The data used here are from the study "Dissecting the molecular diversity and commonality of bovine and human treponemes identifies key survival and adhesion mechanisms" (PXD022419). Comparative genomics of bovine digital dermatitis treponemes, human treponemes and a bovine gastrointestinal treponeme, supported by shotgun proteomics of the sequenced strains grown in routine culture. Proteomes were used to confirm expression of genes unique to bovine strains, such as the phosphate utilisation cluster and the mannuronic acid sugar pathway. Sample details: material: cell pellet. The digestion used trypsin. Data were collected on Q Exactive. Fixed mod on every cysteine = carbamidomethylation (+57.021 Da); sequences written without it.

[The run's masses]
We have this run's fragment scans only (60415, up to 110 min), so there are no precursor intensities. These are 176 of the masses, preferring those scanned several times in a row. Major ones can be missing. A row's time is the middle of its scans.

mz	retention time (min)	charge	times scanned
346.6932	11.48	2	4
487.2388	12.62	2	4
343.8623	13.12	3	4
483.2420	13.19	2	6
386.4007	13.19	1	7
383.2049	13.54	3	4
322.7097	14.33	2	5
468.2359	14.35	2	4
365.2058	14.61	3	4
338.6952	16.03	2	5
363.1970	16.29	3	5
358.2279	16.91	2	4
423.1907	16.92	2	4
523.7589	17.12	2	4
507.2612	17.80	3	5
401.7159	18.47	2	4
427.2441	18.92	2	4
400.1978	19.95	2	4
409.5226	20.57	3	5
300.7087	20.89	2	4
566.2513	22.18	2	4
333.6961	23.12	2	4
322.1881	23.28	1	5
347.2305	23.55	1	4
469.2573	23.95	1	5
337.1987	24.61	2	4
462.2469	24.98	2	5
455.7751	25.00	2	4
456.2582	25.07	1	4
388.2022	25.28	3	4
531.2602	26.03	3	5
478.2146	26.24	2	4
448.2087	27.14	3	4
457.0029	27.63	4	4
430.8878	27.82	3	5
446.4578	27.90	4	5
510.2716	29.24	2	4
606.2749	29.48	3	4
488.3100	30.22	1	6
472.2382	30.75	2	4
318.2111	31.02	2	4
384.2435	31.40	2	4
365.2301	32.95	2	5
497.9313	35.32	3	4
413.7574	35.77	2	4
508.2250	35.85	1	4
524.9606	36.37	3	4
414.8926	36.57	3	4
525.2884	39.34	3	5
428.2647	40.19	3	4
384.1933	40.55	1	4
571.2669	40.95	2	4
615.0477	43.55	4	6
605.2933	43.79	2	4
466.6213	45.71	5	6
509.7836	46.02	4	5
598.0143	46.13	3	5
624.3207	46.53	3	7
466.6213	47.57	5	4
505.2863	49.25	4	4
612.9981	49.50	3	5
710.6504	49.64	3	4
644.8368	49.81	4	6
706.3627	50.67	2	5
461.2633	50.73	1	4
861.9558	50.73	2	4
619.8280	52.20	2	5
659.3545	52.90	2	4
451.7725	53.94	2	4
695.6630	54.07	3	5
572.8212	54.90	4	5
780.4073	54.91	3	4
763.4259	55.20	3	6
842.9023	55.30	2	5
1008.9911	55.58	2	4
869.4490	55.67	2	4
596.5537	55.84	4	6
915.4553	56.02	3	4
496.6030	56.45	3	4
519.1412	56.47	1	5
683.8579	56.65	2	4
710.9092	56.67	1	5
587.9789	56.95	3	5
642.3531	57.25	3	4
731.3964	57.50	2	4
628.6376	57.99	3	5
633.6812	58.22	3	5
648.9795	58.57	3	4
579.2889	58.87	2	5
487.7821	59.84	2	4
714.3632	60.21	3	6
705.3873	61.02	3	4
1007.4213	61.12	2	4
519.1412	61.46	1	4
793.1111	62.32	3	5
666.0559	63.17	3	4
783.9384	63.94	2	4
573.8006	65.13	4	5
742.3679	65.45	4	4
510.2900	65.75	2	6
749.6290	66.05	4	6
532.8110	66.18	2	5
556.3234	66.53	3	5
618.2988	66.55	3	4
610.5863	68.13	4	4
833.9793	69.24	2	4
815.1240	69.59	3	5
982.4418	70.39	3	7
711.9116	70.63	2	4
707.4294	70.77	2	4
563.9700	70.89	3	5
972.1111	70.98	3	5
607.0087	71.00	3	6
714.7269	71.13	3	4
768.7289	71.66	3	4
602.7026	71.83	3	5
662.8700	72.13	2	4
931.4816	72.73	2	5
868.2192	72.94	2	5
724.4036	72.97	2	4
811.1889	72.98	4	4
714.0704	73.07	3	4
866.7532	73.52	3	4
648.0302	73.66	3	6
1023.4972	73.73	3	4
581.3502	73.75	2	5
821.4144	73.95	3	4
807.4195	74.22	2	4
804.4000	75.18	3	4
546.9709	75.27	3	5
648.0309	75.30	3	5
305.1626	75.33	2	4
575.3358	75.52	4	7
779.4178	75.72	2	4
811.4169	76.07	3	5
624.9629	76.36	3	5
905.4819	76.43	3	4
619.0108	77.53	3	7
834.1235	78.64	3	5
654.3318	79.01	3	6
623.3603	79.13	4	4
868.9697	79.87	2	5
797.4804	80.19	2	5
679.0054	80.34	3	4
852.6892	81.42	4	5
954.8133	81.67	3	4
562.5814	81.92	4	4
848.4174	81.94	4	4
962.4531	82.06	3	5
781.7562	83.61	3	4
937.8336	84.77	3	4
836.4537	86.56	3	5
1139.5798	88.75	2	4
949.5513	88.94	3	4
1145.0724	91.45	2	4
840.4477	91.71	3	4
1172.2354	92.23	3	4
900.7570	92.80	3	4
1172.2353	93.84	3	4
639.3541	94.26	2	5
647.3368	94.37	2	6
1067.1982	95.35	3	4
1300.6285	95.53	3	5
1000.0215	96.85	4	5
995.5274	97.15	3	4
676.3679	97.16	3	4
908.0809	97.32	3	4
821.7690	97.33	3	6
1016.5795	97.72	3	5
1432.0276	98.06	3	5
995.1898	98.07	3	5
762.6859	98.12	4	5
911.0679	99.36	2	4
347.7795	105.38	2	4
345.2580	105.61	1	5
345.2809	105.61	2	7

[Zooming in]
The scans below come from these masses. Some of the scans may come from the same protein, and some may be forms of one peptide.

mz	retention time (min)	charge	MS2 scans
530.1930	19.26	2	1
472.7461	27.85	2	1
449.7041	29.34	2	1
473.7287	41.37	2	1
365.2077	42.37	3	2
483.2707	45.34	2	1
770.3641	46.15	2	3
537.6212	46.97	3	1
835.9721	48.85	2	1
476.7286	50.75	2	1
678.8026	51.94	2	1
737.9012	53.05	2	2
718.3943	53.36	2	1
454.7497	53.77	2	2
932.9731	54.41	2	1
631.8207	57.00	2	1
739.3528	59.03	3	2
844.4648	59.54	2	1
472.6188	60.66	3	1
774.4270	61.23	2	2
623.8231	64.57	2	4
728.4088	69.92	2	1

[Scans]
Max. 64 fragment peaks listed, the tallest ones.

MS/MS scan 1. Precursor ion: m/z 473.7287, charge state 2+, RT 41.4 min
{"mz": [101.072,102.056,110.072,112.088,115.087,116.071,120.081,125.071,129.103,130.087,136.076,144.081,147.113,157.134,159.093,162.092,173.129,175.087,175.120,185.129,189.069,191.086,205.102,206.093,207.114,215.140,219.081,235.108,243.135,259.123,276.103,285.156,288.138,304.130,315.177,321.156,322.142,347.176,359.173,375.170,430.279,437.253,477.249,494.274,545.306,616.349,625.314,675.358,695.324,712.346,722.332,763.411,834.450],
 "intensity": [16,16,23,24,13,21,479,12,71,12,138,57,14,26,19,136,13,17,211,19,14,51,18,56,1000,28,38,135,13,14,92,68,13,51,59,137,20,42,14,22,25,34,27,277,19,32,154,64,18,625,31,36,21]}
Candidates: {"SFSMGVYR": 0.99}
What each peak is:
- immonium R-NH3, 112.088
- immonium F, 120.081
- immonium Y, 136.076
- y1, 175.120
- MG internal, 189.069
- SM-CO internal, 191.086
- a2, 207.114
- SM internal, 219.081
- b2, 235.108
- SMG internal, 276.103
- MGV internal, 288.138
- b3-H2O, 304.130
- y2-NH3, 321.156
- b3, 322.142
- SMGV internal, 375.170
- y3, 437.253
- y4-NH3, 477.249
- y4, 494.274
- y5, 625.314
- y6-NH3, 695.324
- y6, 712.346

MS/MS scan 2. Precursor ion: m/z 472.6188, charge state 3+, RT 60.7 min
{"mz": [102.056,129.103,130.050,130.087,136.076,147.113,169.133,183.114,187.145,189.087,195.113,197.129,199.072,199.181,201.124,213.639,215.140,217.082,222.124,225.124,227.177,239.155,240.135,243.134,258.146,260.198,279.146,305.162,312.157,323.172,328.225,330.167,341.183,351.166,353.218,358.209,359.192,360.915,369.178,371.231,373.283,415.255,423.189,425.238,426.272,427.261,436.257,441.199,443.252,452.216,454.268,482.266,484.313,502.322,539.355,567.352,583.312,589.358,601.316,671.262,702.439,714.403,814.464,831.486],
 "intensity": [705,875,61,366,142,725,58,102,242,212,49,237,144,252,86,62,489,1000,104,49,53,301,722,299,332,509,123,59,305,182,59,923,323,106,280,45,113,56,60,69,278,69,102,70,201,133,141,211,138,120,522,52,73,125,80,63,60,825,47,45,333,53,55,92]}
Candidates: {"EKTILELSELIK": 0.99}
What each peak is:
- a1, 102.056
- y1-H2O, 129.103
- y1-NH3, 130.087
- y1, 147.113
- LS-H2O internal, 183.114
- y3++, 187.145
- SE-CO internal, 189.087
- TI-H2O internal, 197.129
- SE-H2O internal, 199.072
- IL-CO internal, 199.181
- LS internal, 201.124
- TI internal, 215.140
- SE internal, 217.082
- LE-H2O internal, 225.124
- IL internal, 227.177
- b2-H2O, 240.135
- LE internal, 243.134
- b2, 258.146
- y2, 260.198
- ELS-H2O internal, 312.157
- TIL internal, 328.225
- ELS internal, 330.167
- b3-H2O, 341.183
- b3, 359.192
- y3, 373.283
- LELS internal, 443.252
- b4-H2O, 454.268
- y4-H2O, 484.313
- y4, 502.322
- b5-H2O, 567.352
- y5, 589.358
- y6, 702.439
- b6, 714.403
- y7-NH3, 814.464
- y7, 831.486

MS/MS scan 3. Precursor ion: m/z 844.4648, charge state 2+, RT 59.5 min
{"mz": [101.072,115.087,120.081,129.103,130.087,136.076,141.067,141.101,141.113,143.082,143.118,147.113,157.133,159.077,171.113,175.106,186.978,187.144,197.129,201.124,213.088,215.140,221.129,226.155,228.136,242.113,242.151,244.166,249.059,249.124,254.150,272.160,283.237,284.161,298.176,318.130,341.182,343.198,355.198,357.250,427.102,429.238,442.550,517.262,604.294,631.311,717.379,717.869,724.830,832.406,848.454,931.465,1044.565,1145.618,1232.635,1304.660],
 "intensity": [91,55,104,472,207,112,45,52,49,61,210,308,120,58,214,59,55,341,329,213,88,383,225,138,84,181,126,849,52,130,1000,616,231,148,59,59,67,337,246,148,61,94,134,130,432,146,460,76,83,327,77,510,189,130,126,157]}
Candidates: {"ITGLASTIVDISGSEPK": 0.98}
What each peak is:
- y1-H2O, 129.103
- y1-NH3, 130.087
- TG-H2O internal, 141.067
- GL-CO internal, 143.118
- y1, 147.113
- TG internal, 159.077
- GL internal, 171.113
- a2, 187.144
- b2-H2O, 197.129
- IS internal, 201.124
- b2, 215.140
- y2-H2O, 226.155
- GLA internal, 242.151
- y2, 244.166
- b3-H2O, 254.150
- b3, 272.160
- TGLA internal, 343.198
- y3-H2O, 355.198
- TIVD internal, 429.238
- y5, 517.262
- y6, 604.294
- y7, 717.379
- y8, 832.406
- y9, 931.465
- y10, 1044.565
- y11, 1145.618
- y12, 1232.635

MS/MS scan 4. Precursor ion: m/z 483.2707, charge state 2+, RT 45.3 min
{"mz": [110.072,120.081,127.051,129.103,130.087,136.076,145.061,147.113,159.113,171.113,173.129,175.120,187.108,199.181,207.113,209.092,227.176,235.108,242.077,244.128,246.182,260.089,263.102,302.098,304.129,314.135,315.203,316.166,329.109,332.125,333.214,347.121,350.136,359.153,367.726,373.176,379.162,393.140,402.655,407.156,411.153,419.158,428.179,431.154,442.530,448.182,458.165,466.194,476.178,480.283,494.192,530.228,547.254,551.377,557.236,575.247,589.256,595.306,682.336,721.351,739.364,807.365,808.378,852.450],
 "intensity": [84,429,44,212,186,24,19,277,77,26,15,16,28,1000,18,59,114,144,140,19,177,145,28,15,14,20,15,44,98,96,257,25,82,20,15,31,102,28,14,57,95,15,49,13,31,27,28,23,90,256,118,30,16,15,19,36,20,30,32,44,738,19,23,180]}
Candidates: {"LLGSDFSVK": 0.99}
What each peak is:
- immonium F, 120.081
- GS-H2O internal, 127.051
- y1-H2O, 129.103
- y1-NH3, 130.087
- GS internal, 145.061
- y1, 147.113
- SV-CO internal, 159.113
- LG internal, 171.113
- SV internal, 187.108
- a2, 199.181
- FS-CO internal, 207.113
- b2, 227.176
- FS internal, 235.108
- GSD-H2O internal, 242.077
- y2, 246.182
- GSD internal, 260.089
- DF internal, 263.102
- y3-H2O, 315.203
- SDF-H2O internal, 332.125
- y3, 333.214
- SDF internal, 350.136
- GSDF internal, 407.156
- y4, 480.283
- y5, 595.306
- y6, 682.336
- y7-H2O, 721.351
- y7, 739.364
- y8, 852.450

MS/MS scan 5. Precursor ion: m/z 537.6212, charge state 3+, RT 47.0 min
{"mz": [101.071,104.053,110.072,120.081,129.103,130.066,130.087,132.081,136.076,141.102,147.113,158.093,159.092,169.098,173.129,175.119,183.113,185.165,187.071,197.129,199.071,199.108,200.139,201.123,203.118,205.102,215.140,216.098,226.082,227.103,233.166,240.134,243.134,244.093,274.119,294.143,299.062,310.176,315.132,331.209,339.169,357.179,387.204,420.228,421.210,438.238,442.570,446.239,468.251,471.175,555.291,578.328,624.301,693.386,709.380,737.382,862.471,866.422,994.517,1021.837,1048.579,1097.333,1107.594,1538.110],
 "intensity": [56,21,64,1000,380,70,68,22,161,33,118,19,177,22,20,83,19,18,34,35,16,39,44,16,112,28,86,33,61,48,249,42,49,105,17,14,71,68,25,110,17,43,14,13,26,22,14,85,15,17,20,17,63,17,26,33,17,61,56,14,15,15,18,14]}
Candidates: {"FIENIKELGEQYK": 0.99}
What each peak is:
- immonium Q, 101.071
- immonium F, 120.081
- y1-H2O, 129.103
- y1-NH3, 130.087
- immonium Y, 136.076
- y1, 147.113
- GE internal, 187.071
- IE-CO internal, 215.140
- EN-CO internal, 216.098
- EN-H2O internal, 226.082
- a2, 233.166
- IE internal, 243.134
- EN internal, 244.093
- y2, 310.176
- GEQ internal, 315.132
- IEN-H2O internal, 339.169
- IEN internal, 357.179
- y3-NH3, 421.210
- y3, 438.238
- y5, 624.301
- y6, 737.382
- y7, 866.422
- y8, 994.517
- y9, 1107.594

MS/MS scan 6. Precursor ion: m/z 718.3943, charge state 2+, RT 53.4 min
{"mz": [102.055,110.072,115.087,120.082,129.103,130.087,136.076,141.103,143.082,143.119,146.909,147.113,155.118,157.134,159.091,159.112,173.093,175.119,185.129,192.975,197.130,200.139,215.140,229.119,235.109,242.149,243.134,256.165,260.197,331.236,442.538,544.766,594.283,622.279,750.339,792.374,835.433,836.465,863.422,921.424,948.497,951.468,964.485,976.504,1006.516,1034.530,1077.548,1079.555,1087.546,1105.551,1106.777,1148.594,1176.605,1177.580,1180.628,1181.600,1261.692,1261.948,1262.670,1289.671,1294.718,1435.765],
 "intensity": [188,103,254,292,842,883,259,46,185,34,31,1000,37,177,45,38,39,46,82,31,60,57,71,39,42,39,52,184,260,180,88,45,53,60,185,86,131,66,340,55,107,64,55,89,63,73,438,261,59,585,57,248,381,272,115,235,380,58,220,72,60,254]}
Candidates: {"AALTNEQIIEAIK and a sodium ion in place of a proton (+21.982 Da), position not fixed by the fragments": 0.90}
What each peak is:
- immonium E, 102.055
- a2, 115.087
- y1-H2O, 129.103
- y1-NH3, 130.087
- b2, 143.082
- y1, 147.113
- AL-CO internal, 157.134
- AL internal, 185.129
- LT-H2O internal, 197.130
- LT internal, 215.140
- QI internal, 242.149
- IE internal, 243.134
- b3, 256.165
- y2, 260.197
- y3, 331.236
- a6, 594.283
- b6, 622.279
- b7, 750.339
- a8, 835.433
- b8, 863.422
- y8-NH3, 948.497
- b9, 976.504
- y9, 1079.555
- b10-H2O, 1087.546
- b10, 1105.551
- a11, 1148.594
- b11, 1176.605
- y10, 1180.628
- b12, 1289.671

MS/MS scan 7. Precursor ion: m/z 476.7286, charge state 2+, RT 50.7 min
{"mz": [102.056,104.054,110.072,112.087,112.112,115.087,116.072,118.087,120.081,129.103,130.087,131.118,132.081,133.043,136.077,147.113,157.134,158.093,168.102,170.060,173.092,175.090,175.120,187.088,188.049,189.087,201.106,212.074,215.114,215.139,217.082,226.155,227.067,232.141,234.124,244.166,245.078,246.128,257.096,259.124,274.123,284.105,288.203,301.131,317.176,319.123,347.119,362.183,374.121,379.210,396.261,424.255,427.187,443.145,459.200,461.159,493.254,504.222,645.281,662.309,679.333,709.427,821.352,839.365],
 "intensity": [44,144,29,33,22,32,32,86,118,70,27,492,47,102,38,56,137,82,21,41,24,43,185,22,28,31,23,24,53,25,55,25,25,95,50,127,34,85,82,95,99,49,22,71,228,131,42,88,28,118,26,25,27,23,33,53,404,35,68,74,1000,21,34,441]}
Candidates: {"LCWNFGR": 0.99}
What each peak is:
- immonium R-NH3, 112.087
- immonium F, 120.081
- immonium C(cam), 133.043
- y1-NH3, 158.093
- y1, 175.120
- y2-NH3, 215.114
- y2, 232.141
- a2, 246.128
- b2, 274.123
- WN internal, 301.131
- CW-CO internal, 319.123
- CW internal, 347.119
- y3-NH3, 362.183
- y3, 379.210
- CWN internal, 461.159
- y4, 493.254
- y5-NH3, 662.309
- y5, 679.333
- y6, 839.365

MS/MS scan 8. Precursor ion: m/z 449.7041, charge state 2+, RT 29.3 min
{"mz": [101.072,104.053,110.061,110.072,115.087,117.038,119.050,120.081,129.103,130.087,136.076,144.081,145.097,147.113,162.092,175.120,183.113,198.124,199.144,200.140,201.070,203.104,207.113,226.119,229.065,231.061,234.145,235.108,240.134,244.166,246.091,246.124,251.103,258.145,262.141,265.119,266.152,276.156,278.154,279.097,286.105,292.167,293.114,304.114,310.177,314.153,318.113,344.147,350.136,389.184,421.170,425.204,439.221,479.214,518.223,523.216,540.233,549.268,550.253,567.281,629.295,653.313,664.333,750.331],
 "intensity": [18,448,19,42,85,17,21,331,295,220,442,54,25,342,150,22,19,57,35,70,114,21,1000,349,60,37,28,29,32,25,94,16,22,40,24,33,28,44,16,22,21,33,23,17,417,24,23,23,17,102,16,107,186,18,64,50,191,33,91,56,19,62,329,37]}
Candidates: unassigned

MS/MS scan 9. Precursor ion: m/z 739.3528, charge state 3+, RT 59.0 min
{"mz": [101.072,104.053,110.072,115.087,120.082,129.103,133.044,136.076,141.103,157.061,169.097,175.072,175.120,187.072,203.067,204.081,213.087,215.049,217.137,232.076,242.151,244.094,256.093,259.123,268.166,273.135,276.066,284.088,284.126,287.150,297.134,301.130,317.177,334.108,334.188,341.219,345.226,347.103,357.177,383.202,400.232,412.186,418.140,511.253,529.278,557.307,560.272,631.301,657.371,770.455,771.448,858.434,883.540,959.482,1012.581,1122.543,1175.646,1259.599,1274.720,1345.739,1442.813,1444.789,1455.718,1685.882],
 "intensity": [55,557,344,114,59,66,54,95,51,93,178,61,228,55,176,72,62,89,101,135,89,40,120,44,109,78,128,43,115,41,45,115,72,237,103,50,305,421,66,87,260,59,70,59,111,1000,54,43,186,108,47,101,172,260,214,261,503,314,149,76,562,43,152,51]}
Candidates: {"SDMIQWPVHYTSVDPDAVR": 0.99}
What each peak is:
- immonium Q, 101.072
- immonium M, 104.053
- immonium H, 110.072
- immonium Y, 136.076
- a2, 175.072
- y1, 175.120
- DA internal, 187.072
- b2, 203.067
- DP internal, 213.087
- IQ internal, 242.151
- HY-CO internal, 273.135
- PDA internal, 284.126
- HY internal, 301.130
- b3, 334.108
- PVH internal, 334.188
- y3, 345.226
- y5, 557.307
- y8, 858.434
- y9, 959.482
- y10, 1122.543
- y11, 1259.599
- y13, 1455.718
Probable co-eluting peptide: ACDALGADPAVYELLKEPQR, 3+, precursor 739.38. Ions: b2 232.076, b3 347.103, y3 400.232, b4 418.140, y4 529.278, y5 657.371, y6 770.455, y7 883.540, y8 1012.581, y9 1175.646, y10 1274.720, y12 1442.813, y15 1685.882

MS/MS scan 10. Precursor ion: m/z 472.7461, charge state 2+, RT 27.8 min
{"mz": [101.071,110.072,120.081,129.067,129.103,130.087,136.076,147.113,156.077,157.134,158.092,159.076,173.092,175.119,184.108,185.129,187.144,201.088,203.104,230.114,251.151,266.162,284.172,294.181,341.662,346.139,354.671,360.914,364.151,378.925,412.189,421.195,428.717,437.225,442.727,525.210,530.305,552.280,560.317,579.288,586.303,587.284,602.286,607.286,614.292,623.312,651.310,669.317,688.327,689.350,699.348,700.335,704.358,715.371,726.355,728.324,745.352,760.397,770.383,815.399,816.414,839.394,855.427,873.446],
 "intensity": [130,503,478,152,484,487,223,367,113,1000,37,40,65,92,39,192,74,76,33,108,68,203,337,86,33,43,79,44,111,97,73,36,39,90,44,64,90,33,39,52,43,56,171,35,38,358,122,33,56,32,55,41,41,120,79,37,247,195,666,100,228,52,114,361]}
Candidates: unassigned

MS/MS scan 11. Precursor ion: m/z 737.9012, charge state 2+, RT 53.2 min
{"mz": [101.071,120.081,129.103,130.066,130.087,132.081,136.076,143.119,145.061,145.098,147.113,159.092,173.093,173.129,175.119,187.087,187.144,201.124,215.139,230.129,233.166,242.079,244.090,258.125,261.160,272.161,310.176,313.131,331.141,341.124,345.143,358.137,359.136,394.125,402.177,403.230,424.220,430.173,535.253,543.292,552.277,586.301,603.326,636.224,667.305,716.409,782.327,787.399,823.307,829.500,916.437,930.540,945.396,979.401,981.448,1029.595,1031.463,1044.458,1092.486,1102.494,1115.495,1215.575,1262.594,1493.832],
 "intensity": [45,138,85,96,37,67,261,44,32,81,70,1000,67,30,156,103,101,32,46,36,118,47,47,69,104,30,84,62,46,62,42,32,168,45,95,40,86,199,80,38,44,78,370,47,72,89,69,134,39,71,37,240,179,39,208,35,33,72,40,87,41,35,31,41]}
Candidates: {"TAGDTVTLIPPAYR": 0.99}
What each peak is:
- immonium Y, 136.076
- a2, 145.098
- b2, 173.093
- y1, 175.119
- b4, 345.143
- y5-NH3, 586.301
- y5, 603.326
- y6, 716.409
- y7, 829.500
- y8, 930.540
- y9, 1029.595

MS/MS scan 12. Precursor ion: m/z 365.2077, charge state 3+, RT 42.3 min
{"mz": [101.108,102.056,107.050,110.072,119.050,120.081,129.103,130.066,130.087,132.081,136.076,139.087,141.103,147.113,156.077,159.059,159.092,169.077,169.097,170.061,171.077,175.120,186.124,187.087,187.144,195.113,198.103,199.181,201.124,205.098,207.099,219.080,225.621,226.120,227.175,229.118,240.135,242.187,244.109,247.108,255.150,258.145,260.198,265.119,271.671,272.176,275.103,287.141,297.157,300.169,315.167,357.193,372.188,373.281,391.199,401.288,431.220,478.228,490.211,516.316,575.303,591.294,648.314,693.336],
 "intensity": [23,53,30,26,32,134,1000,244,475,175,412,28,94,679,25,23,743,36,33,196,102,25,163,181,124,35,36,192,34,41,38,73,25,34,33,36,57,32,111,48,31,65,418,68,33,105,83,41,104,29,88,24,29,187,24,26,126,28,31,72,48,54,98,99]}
Candidates: {"GKEYGWILK": 0.99}
What each peak is:
- immonium K, 101.108
- immonium E, 102.056
- y1-H2O, 129.103
- y1-NH3, 130.087
- immonium Y, 136.076
- y1, 147.113
- immonium W, 159.092
- b2-NH3, 169.097
- b2, 186.124
- y3++, 187.144
- IL-CO internal, 199.181
- IL internal, 227.175
- KE-H2O internal, 240.135
- y2-H2O, 242.187
- GW internal, 244.109
- KE internal, 258.145
- y2, 260.198
- y4-NH3++, 271.671
- WI-CO internal, 272.176
- b3-H2O, 297.157
- WI internal, 300.169
- b3, 315.167
- GWI internal, 357.193
- y3, 373.281
- b4, 478.228

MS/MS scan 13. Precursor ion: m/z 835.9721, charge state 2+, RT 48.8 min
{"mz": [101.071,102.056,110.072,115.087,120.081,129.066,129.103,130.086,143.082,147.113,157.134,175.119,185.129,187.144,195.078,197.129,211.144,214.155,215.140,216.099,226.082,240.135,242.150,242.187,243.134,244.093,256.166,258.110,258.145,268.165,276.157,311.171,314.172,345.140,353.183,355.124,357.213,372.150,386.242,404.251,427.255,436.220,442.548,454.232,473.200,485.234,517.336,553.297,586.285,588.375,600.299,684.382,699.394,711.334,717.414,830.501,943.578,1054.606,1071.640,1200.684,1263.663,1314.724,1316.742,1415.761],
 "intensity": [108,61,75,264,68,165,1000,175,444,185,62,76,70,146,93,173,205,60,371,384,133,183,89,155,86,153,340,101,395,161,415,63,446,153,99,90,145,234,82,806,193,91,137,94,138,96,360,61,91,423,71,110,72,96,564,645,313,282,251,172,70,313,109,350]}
Compared with scan 6, this peptide measures about 235.16 Da heavier. Shared peaks include that scan's b2, b3 and y1. Moved by the same mass: scan 6's y9 to 1314.724 (y11 here), y10 to 1415.761 (y12 here).
Candidates: {"AALTNEQIIEAIKEK": 0.99}
What each peak is:
- immonium Q, 101.071
- immonium E, 102.056
- a2, 115.087
- y1-H2O, 129.103
- y1-NH3, 130.086
- b2, 143.082
- y1, 147.113
- AL-CO internal, 157.134
- AL internal, 185.129
- LT-CO internal, 187.144
- LT-H2O internal, 197.129
- QI-CO internal, 214.155
- LT internal, 215.140
- TN internal, 216.099
- NE-H2O internal, 226.082
- QI internal, 242.150
- IK internal, 242.187
- IE internal, 243.134
- NE internal, 244.093
- b3, 256.166
- EQ internal, 258.110
- y2-H2O, 258.145
- y2, 276.157
- IEA internal, 314.172
- TNE internal, 345.140
- b4, 357.213
- NEQ internal, 372.150
- y3-H2O, 386.242
- y3, 404.251
- IIEA internal, 427.255
- b5-NH3, 454.232
- TNEQ internal, 473.200
- NEQI internal, 485.234
- y4, 517.336
- y5, 588.375
- b6, 600.299
- b7-NH3, 711.334
- y6, 717.414
- y7, 830.501
- y8, 943.578
- y9-NH3, 1054.606
- y9, 1071.640
- y10, 1200.684
- y11, 1314.724
- y12, 1415.761

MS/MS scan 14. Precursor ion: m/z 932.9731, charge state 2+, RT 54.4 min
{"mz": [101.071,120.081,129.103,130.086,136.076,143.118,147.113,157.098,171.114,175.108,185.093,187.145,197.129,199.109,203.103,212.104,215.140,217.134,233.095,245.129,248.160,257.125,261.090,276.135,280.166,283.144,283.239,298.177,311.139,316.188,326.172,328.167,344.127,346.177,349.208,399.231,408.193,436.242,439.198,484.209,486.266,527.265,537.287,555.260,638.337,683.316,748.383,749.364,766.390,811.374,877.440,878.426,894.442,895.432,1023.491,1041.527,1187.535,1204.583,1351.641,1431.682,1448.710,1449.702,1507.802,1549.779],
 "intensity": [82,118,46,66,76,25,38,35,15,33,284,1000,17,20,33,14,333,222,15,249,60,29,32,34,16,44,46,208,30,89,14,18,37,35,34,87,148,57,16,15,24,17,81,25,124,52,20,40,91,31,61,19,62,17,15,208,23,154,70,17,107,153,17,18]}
Candidates: {"TITTPFYFQQTTSTTK": 0.99}
What each peak is:
- immonium Q, 101.071
- immonium F, 120.081
- y1-H2O, 129.103
- y1-NH3, 130.086
- immonium Y, 136.076
- y1, 147.113
- TP-CO internal, 171.114
- TT-CO internal, 175.108
- TT-H2O internal, 185.093
- a2, 187.145
- b2-H2O, 197.129
- TP internal, 199.109
- TT internal, 203.103
- b2, 215.140
- PF-CO internal, 217.134
- PF internal, 245.129
- y2, 248.160
- QQ internal, 257.125
- FQ internal, 276.135
- FY-CO internal, 283.144
- b3-H2O, 298.177
- FY internal, 311.139
- b3, 316.188
- TPF-H2O internal, 328.167
- TPF internal, 346.177
- y3, 349.208
- b4-H2O, 399.231
- PFY internal, 408.193
- y4, 436.242
- YFQ internal, 439.198
- y5, 537.287
- PFYF internal, 555.260
- y6, 638.337
- PFYFQ internal, 683.316
- y7-H2O, 748.383
- y7-NH3, 749.364
- y7, 766.390
- PFYFQQ internal, 811.374
- y8-NH3, 877.440
- y8, 894.442
- y9-H2O, 1023.491
- y9, 1041.527
- y10-NH3, 1187.535
- y10, 1204.583
- y11, 1351.641
- y12-NH3, 1431.682
- y12, 1448.710
- y12 isotope, 1449.702
- y13, 1549.779

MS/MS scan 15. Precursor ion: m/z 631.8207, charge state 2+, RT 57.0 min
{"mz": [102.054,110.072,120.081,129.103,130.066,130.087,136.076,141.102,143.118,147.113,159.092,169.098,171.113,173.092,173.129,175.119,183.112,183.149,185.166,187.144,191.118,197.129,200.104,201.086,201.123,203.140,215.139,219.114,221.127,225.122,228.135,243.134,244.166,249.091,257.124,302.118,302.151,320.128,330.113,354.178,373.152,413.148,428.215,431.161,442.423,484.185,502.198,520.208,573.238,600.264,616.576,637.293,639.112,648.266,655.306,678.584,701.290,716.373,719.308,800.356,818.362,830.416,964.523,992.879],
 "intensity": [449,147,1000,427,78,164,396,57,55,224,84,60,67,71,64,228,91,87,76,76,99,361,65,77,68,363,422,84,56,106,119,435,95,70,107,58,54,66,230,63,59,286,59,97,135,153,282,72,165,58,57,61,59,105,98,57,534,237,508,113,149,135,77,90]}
Candidates: {"EAM[+15.9949]TAAGAVIEIA": 0.99}
What each peak is:
- a1, 102.054
- a2, 173.092
- AAG internal, 200.104
- b2, 201.086
- y2, 203.140
- GAV internal, 228.135
- a3, 320.128
- b3-H2O, 330.113
- b4-H2O, 431.161
- b5-H2O, 502.198
- b5, 520.208
- b6-H2O, 573.238
- b7, 648.266
- b8-CH4SO, 655.306
- b8-H2O, 701.290
- b8, 719.308
- b9-H2O, 800.356
- b9, 818.362

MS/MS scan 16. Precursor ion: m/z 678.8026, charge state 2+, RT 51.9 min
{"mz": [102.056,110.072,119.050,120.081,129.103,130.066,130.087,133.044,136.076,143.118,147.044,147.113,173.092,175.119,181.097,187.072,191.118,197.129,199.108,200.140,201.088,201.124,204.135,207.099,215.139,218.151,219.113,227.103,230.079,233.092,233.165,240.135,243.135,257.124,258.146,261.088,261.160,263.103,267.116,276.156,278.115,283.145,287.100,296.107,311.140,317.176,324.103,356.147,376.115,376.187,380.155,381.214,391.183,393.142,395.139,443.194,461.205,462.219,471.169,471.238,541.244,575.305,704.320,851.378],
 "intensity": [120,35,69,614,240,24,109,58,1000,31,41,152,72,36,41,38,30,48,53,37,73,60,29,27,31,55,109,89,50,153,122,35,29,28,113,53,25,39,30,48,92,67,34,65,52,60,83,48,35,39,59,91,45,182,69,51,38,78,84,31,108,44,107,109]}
Candidates: {"YNDIFYCYAK": 0.99}
What each peak is:
- immonium F, 120.081
- y1-H2O, 129.103
- y1-NH3, 130.087
- immonium C(cam), 133.044
- immonium Y, 136.076
- y1, 147.113
- y2-H2O, 200.140
- y2-NH3, 201.124
- y2, 218.151
- ND internal, 230.079
- IF-CO internal, 233.165
- b2-NH3, 261.088
- IF internal, 261.160
- b2, 278.115
- FY-CO internal, 283.145
- YC-CO internal, 296.107
- FY internal, 311.140
- YC internal, 324.103
- b3-NH3, 376.115
- DIF internal, 376.187
- y3, 381.214
- b3, 393.142
- CYA internal, 395.139
- FYC internal, 471.169
- y4, 541.244
- y6, 851.378

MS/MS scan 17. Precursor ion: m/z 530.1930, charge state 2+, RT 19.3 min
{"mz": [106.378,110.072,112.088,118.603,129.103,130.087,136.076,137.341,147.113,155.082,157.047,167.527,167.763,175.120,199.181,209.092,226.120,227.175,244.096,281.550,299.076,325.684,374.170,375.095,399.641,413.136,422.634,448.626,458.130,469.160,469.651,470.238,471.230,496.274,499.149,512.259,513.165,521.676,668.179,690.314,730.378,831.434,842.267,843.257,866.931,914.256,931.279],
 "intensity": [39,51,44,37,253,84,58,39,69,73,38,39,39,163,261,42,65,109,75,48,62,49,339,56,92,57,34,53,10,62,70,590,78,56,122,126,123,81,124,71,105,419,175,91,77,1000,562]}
Candidates: no reliable match

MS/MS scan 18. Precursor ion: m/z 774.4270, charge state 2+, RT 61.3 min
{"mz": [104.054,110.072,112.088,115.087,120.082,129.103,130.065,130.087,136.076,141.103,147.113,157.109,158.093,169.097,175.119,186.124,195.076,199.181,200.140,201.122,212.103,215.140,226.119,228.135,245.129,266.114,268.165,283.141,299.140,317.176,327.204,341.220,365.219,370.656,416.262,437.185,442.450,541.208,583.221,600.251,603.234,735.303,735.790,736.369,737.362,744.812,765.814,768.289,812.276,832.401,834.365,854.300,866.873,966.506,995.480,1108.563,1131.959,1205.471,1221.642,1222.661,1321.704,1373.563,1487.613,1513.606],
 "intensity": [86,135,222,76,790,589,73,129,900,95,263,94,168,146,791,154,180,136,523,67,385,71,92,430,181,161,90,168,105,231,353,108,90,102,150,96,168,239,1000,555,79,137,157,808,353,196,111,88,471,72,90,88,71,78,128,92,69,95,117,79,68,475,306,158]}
Candidates: {"NIVLLYTEADLQR": 0.99}
What each peak is:
- immonium R-NH3, 112.088
- immonium Y, 136.076
- y1-H2O, 157.109
- y1-NH3, 158.093
- y1, 175.119
- a2, 200.140
- b2, 228.135
- b3, 327.204
- y3, 416.262
- y8, 995.480
- y9, 1108.563
- y10, 1221.642

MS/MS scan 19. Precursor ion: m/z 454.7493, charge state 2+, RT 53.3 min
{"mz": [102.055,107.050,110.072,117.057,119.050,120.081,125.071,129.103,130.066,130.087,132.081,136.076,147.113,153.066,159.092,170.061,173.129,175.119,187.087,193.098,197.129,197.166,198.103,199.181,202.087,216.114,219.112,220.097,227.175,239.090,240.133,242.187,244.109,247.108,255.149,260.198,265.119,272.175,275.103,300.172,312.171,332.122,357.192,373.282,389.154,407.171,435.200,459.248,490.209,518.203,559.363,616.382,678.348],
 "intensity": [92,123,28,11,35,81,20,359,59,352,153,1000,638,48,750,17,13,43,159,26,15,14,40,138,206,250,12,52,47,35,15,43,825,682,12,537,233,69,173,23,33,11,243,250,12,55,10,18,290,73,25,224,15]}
Against scan 12, the neutral mass is about 185.12 Da lighter. Shared peaks include that scan's y1, y2 and y3.
Candidates: {"EYGWILK": 0.90}
What each peak is:
- a1, 102.055
- y1-H2O, 129.103
- y1-NH3, 130.087
- immonium Y, 136.076
- y1, 147.113
- immonium W, 159.092
- IL-CO internal, 199.181
- GW-CO internal, 216.114
- IL internal, 227.175
- y2-H2O, 242.187
- GW internal, 244.109
- y2, 260.198
- a2, 265.119
- WI-CO internal, 272.175
- b2-H2O, 275.103
- WI internal, 300.172
- b3-H2O, 332.122
- GWI internal, 357.192
- y3, 373.282
- YGW internal, 407.171
- b4-H2O, 518.203
- y4, 559.363
- y5, 616.382

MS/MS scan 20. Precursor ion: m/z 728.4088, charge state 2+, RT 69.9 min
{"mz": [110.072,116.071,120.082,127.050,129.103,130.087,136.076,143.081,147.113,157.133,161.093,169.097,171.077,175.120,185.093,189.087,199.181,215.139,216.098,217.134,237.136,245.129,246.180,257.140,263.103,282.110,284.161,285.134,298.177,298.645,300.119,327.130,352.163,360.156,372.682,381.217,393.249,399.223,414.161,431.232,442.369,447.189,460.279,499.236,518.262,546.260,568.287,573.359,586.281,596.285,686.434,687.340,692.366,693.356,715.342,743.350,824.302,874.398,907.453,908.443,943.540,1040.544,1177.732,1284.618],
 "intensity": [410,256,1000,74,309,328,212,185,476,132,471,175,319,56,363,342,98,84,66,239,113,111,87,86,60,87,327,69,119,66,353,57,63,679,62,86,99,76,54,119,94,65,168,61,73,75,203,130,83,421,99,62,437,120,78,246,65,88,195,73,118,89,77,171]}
Candidates: {"[+42.0106]-AALTNEQIIEAIK": 0.99}
What each peak is:
- y1-H2O, 129.103
- y1-NH3, 130.087
- y1, 147.113
- b2, 185.093
- b3, 298.177
- b4-H2O, 381.217
- b4, 399.223
- y4, 460.279
- y5, 573.359
- y6, 686.434
- y8, 943.540
- y9-NH3, 1040.544

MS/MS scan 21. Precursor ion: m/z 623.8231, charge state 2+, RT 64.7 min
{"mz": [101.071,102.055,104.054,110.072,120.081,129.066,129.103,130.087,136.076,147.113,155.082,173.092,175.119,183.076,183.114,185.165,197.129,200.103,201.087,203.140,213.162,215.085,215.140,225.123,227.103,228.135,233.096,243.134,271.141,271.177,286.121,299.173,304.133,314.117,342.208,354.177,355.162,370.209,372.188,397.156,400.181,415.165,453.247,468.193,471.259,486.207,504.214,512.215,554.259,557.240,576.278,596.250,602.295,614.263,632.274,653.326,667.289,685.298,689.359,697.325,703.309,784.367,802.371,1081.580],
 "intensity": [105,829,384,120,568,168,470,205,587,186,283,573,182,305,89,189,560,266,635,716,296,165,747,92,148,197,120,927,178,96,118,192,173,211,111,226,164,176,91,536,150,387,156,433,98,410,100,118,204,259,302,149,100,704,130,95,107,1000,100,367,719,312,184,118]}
Against scan 15, this peptide measures about 16.00 Da lighter. The peaks in common include that scan's b2 and y2. Moved by the same mass: scan 15's b5 to 504.214, b7 to 632.274, b8 to 703.309, b9 to 802.371.
Candidates: {"EAMTAAGAVIEIA": 0.99}
What each peak is:
- AG-CO internal, 101.071
- a1, 102.055
- immonium M, 104.054
- AG internal, 129.066
- a2, 173.092
- b2-H2O, 183.076
- VI-CO internal, 185.165
- AAG internal, 200.103
- b2, 201.087
- y2, 203.140
- VI internal, 213.162
- MT-H2O internal, 215.085
- IE-CO internal, 215.140
- IE-H2O internal, 225.123
- GAV internal, 228.135
- MT internal, 233.096
- IE internal, 243.134
- AAGA internal, 271.141
- AGAV internal, 299.173
- a3, 304.133
- b3-H2O, 314.117
- b4-H2O, 415.165
- b5-H2O, 486.207
- b5, 504.214
- b6-H2O, 557.240
- b7-H2O, 614.263
- b7, 632.274
- b8-H2O, 685.298
- b8, 703.309
- b9-H2O, 784.367
- b9, 802.371

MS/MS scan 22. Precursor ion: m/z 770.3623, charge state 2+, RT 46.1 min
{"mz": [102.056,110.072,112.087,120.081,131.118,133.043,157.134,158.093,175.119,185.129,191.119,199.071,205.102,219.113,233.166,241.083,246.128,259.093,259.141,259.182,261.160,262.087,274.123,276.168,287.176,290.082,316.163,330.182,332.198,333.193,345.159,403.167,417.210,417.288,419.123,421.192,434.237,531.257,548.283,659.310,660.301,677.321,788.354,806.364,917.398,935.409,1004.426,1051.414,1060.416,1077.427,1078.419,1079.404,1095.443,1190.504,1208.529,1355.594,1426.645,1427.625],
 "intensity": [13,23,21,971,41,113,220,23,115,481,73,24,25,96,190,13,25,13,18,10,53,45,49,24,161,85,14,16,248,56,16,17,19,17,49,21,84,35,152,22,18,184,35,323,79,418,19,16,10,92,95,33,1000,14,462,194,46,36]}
Candidates: {"IAFLCEEENTGTR": 0.99}
What each peak is:
- immonium E, 102.056
- immonium R-NH3, 112.087
- immonium F, 120.081
- immonium C(cam), 133.043
- a2, 157.134
- y1-NH3, 158.093
- y1, 175.119
- b2, 185.129
- AF-CO internal, 191.119
- AF internal, 219.113
- FL-CO internal, 233.166
- EE-H2O internal, 241.083
- LC-CO internal, 246.128
- EE internal, 259.093
- y2-NH3, 259.141
- FL internal, 261.160
- CE-CO internal, 262.087
- LC internal, 274.123
- y2, 276.168
- CE internal, 290.082
- y3-NH3, 316.163
- b3, 332.198
- y3, 333.193
- LCE internal, 403.167
- y4-NH3, 417.210
- CEE internal, 419.123
- FLC internal, 421.192
- y4, 434.237
- y5-NH3, 531.257
- y5, 548.283
- y6-H2O, 659.310
- y6-NH3, 660.301
- y6, 677.321
- y7-H2O, 788.354
- y7, 806.364
- y8-H2O, 917.398
- y8, 935.409
- y9-H2O, 1077.427
- y9-NH3, 1078.419
- y9, 1095.443
- b10-NH3, 1190.504
- y10, 1208.529
- y11, 1355.594
- y12, 1426.645

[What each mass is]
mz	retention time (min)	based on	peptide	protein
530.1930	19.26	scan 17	unlabelled	-
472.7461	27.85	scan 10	unlabelled	-
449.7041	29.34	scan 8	unlabelled	-
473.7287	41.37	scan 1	SFSMGVYR	pheT
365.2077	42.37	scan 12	GKEYGWILK	pheT
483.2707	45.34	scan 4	LLGSDFSVK	pheT
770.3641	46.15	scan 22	IAFLCEEENTGTR	pheT
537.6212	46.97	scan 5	FIENIKELGEQYK	ClbS/DfsB family four-helix bundle protein (A0AA87NSX0)
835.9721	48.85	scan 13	AALTNEQIIEAIKEK	rplL
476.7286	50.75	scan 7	LCWNFGR	pheT
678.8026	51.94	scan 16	YNDIFYCYAK	ClbS/DfsB family four-helix bundle protein (A0AA87NSX0)
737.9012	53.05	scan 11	TAGDTVTLIPPAYR	pheT
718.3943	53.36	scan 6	AALTNEQIIEAIK with a sodium ion in place of a proton (+21.982 Da) (unlocalised)	rplL
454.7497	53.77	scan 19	EYGWILK	pheT
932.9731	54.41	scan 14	TITTPFYFQQTTSTTK	pheT
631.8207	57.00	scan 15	EAM[+15.9949]TAAGAVIEIA	rplL
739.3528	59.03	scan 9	SDMIQWPVHYTSVDPDAVR	pheT
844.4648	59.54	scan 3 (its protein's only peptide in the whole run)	ITGLASTIVDISGSEPK	L-threonylcarbamoyladenylate synthase (A0A0B7GQ16) (rests on one peptide)
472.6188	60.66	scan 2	EKTILELSELIK	rplL
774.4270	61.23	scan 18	NIVLLYTEADLQR	ClbS/DfsB family four-helix bundle protein (A0AA87NSX0)
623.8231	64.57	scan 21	EAMTAAGAVIEIA	rplL
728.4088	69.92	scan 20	[+42.0106]-AALTNEQIIEAIK	rplL

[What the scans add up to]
- Scans 1, 4, 7, 9, 11, 12, 14, 19 and 22: 9 peptides of Phenylalanine--tRNA ligase beta subunit (pheT, A0A0B7GSH2, Treponema phagedenis). These scans cover residues 162-168, 172-198, 220-228, 311-326, 332-340, 355-368 and 491-503 of its 593 residues.
- Scans 2, 6, 13, 15, 20 and 21: 4 peptides of Large ribosomal subunit protein bL12 (rplL, A0A0B7GZL7, Treponema phagedenis). These scans cover residues 2-26 and 117-129 of its 129 residues.
- Scans 5, 16 and 18: 3 peptides of ClbS/DfsB family four-helix bundle protein (HMPREF9195_00125, A0AA87NSX0, Treponema medium). These scans cover residues 103-115, 162-171 and 189-201 of its 219 residues.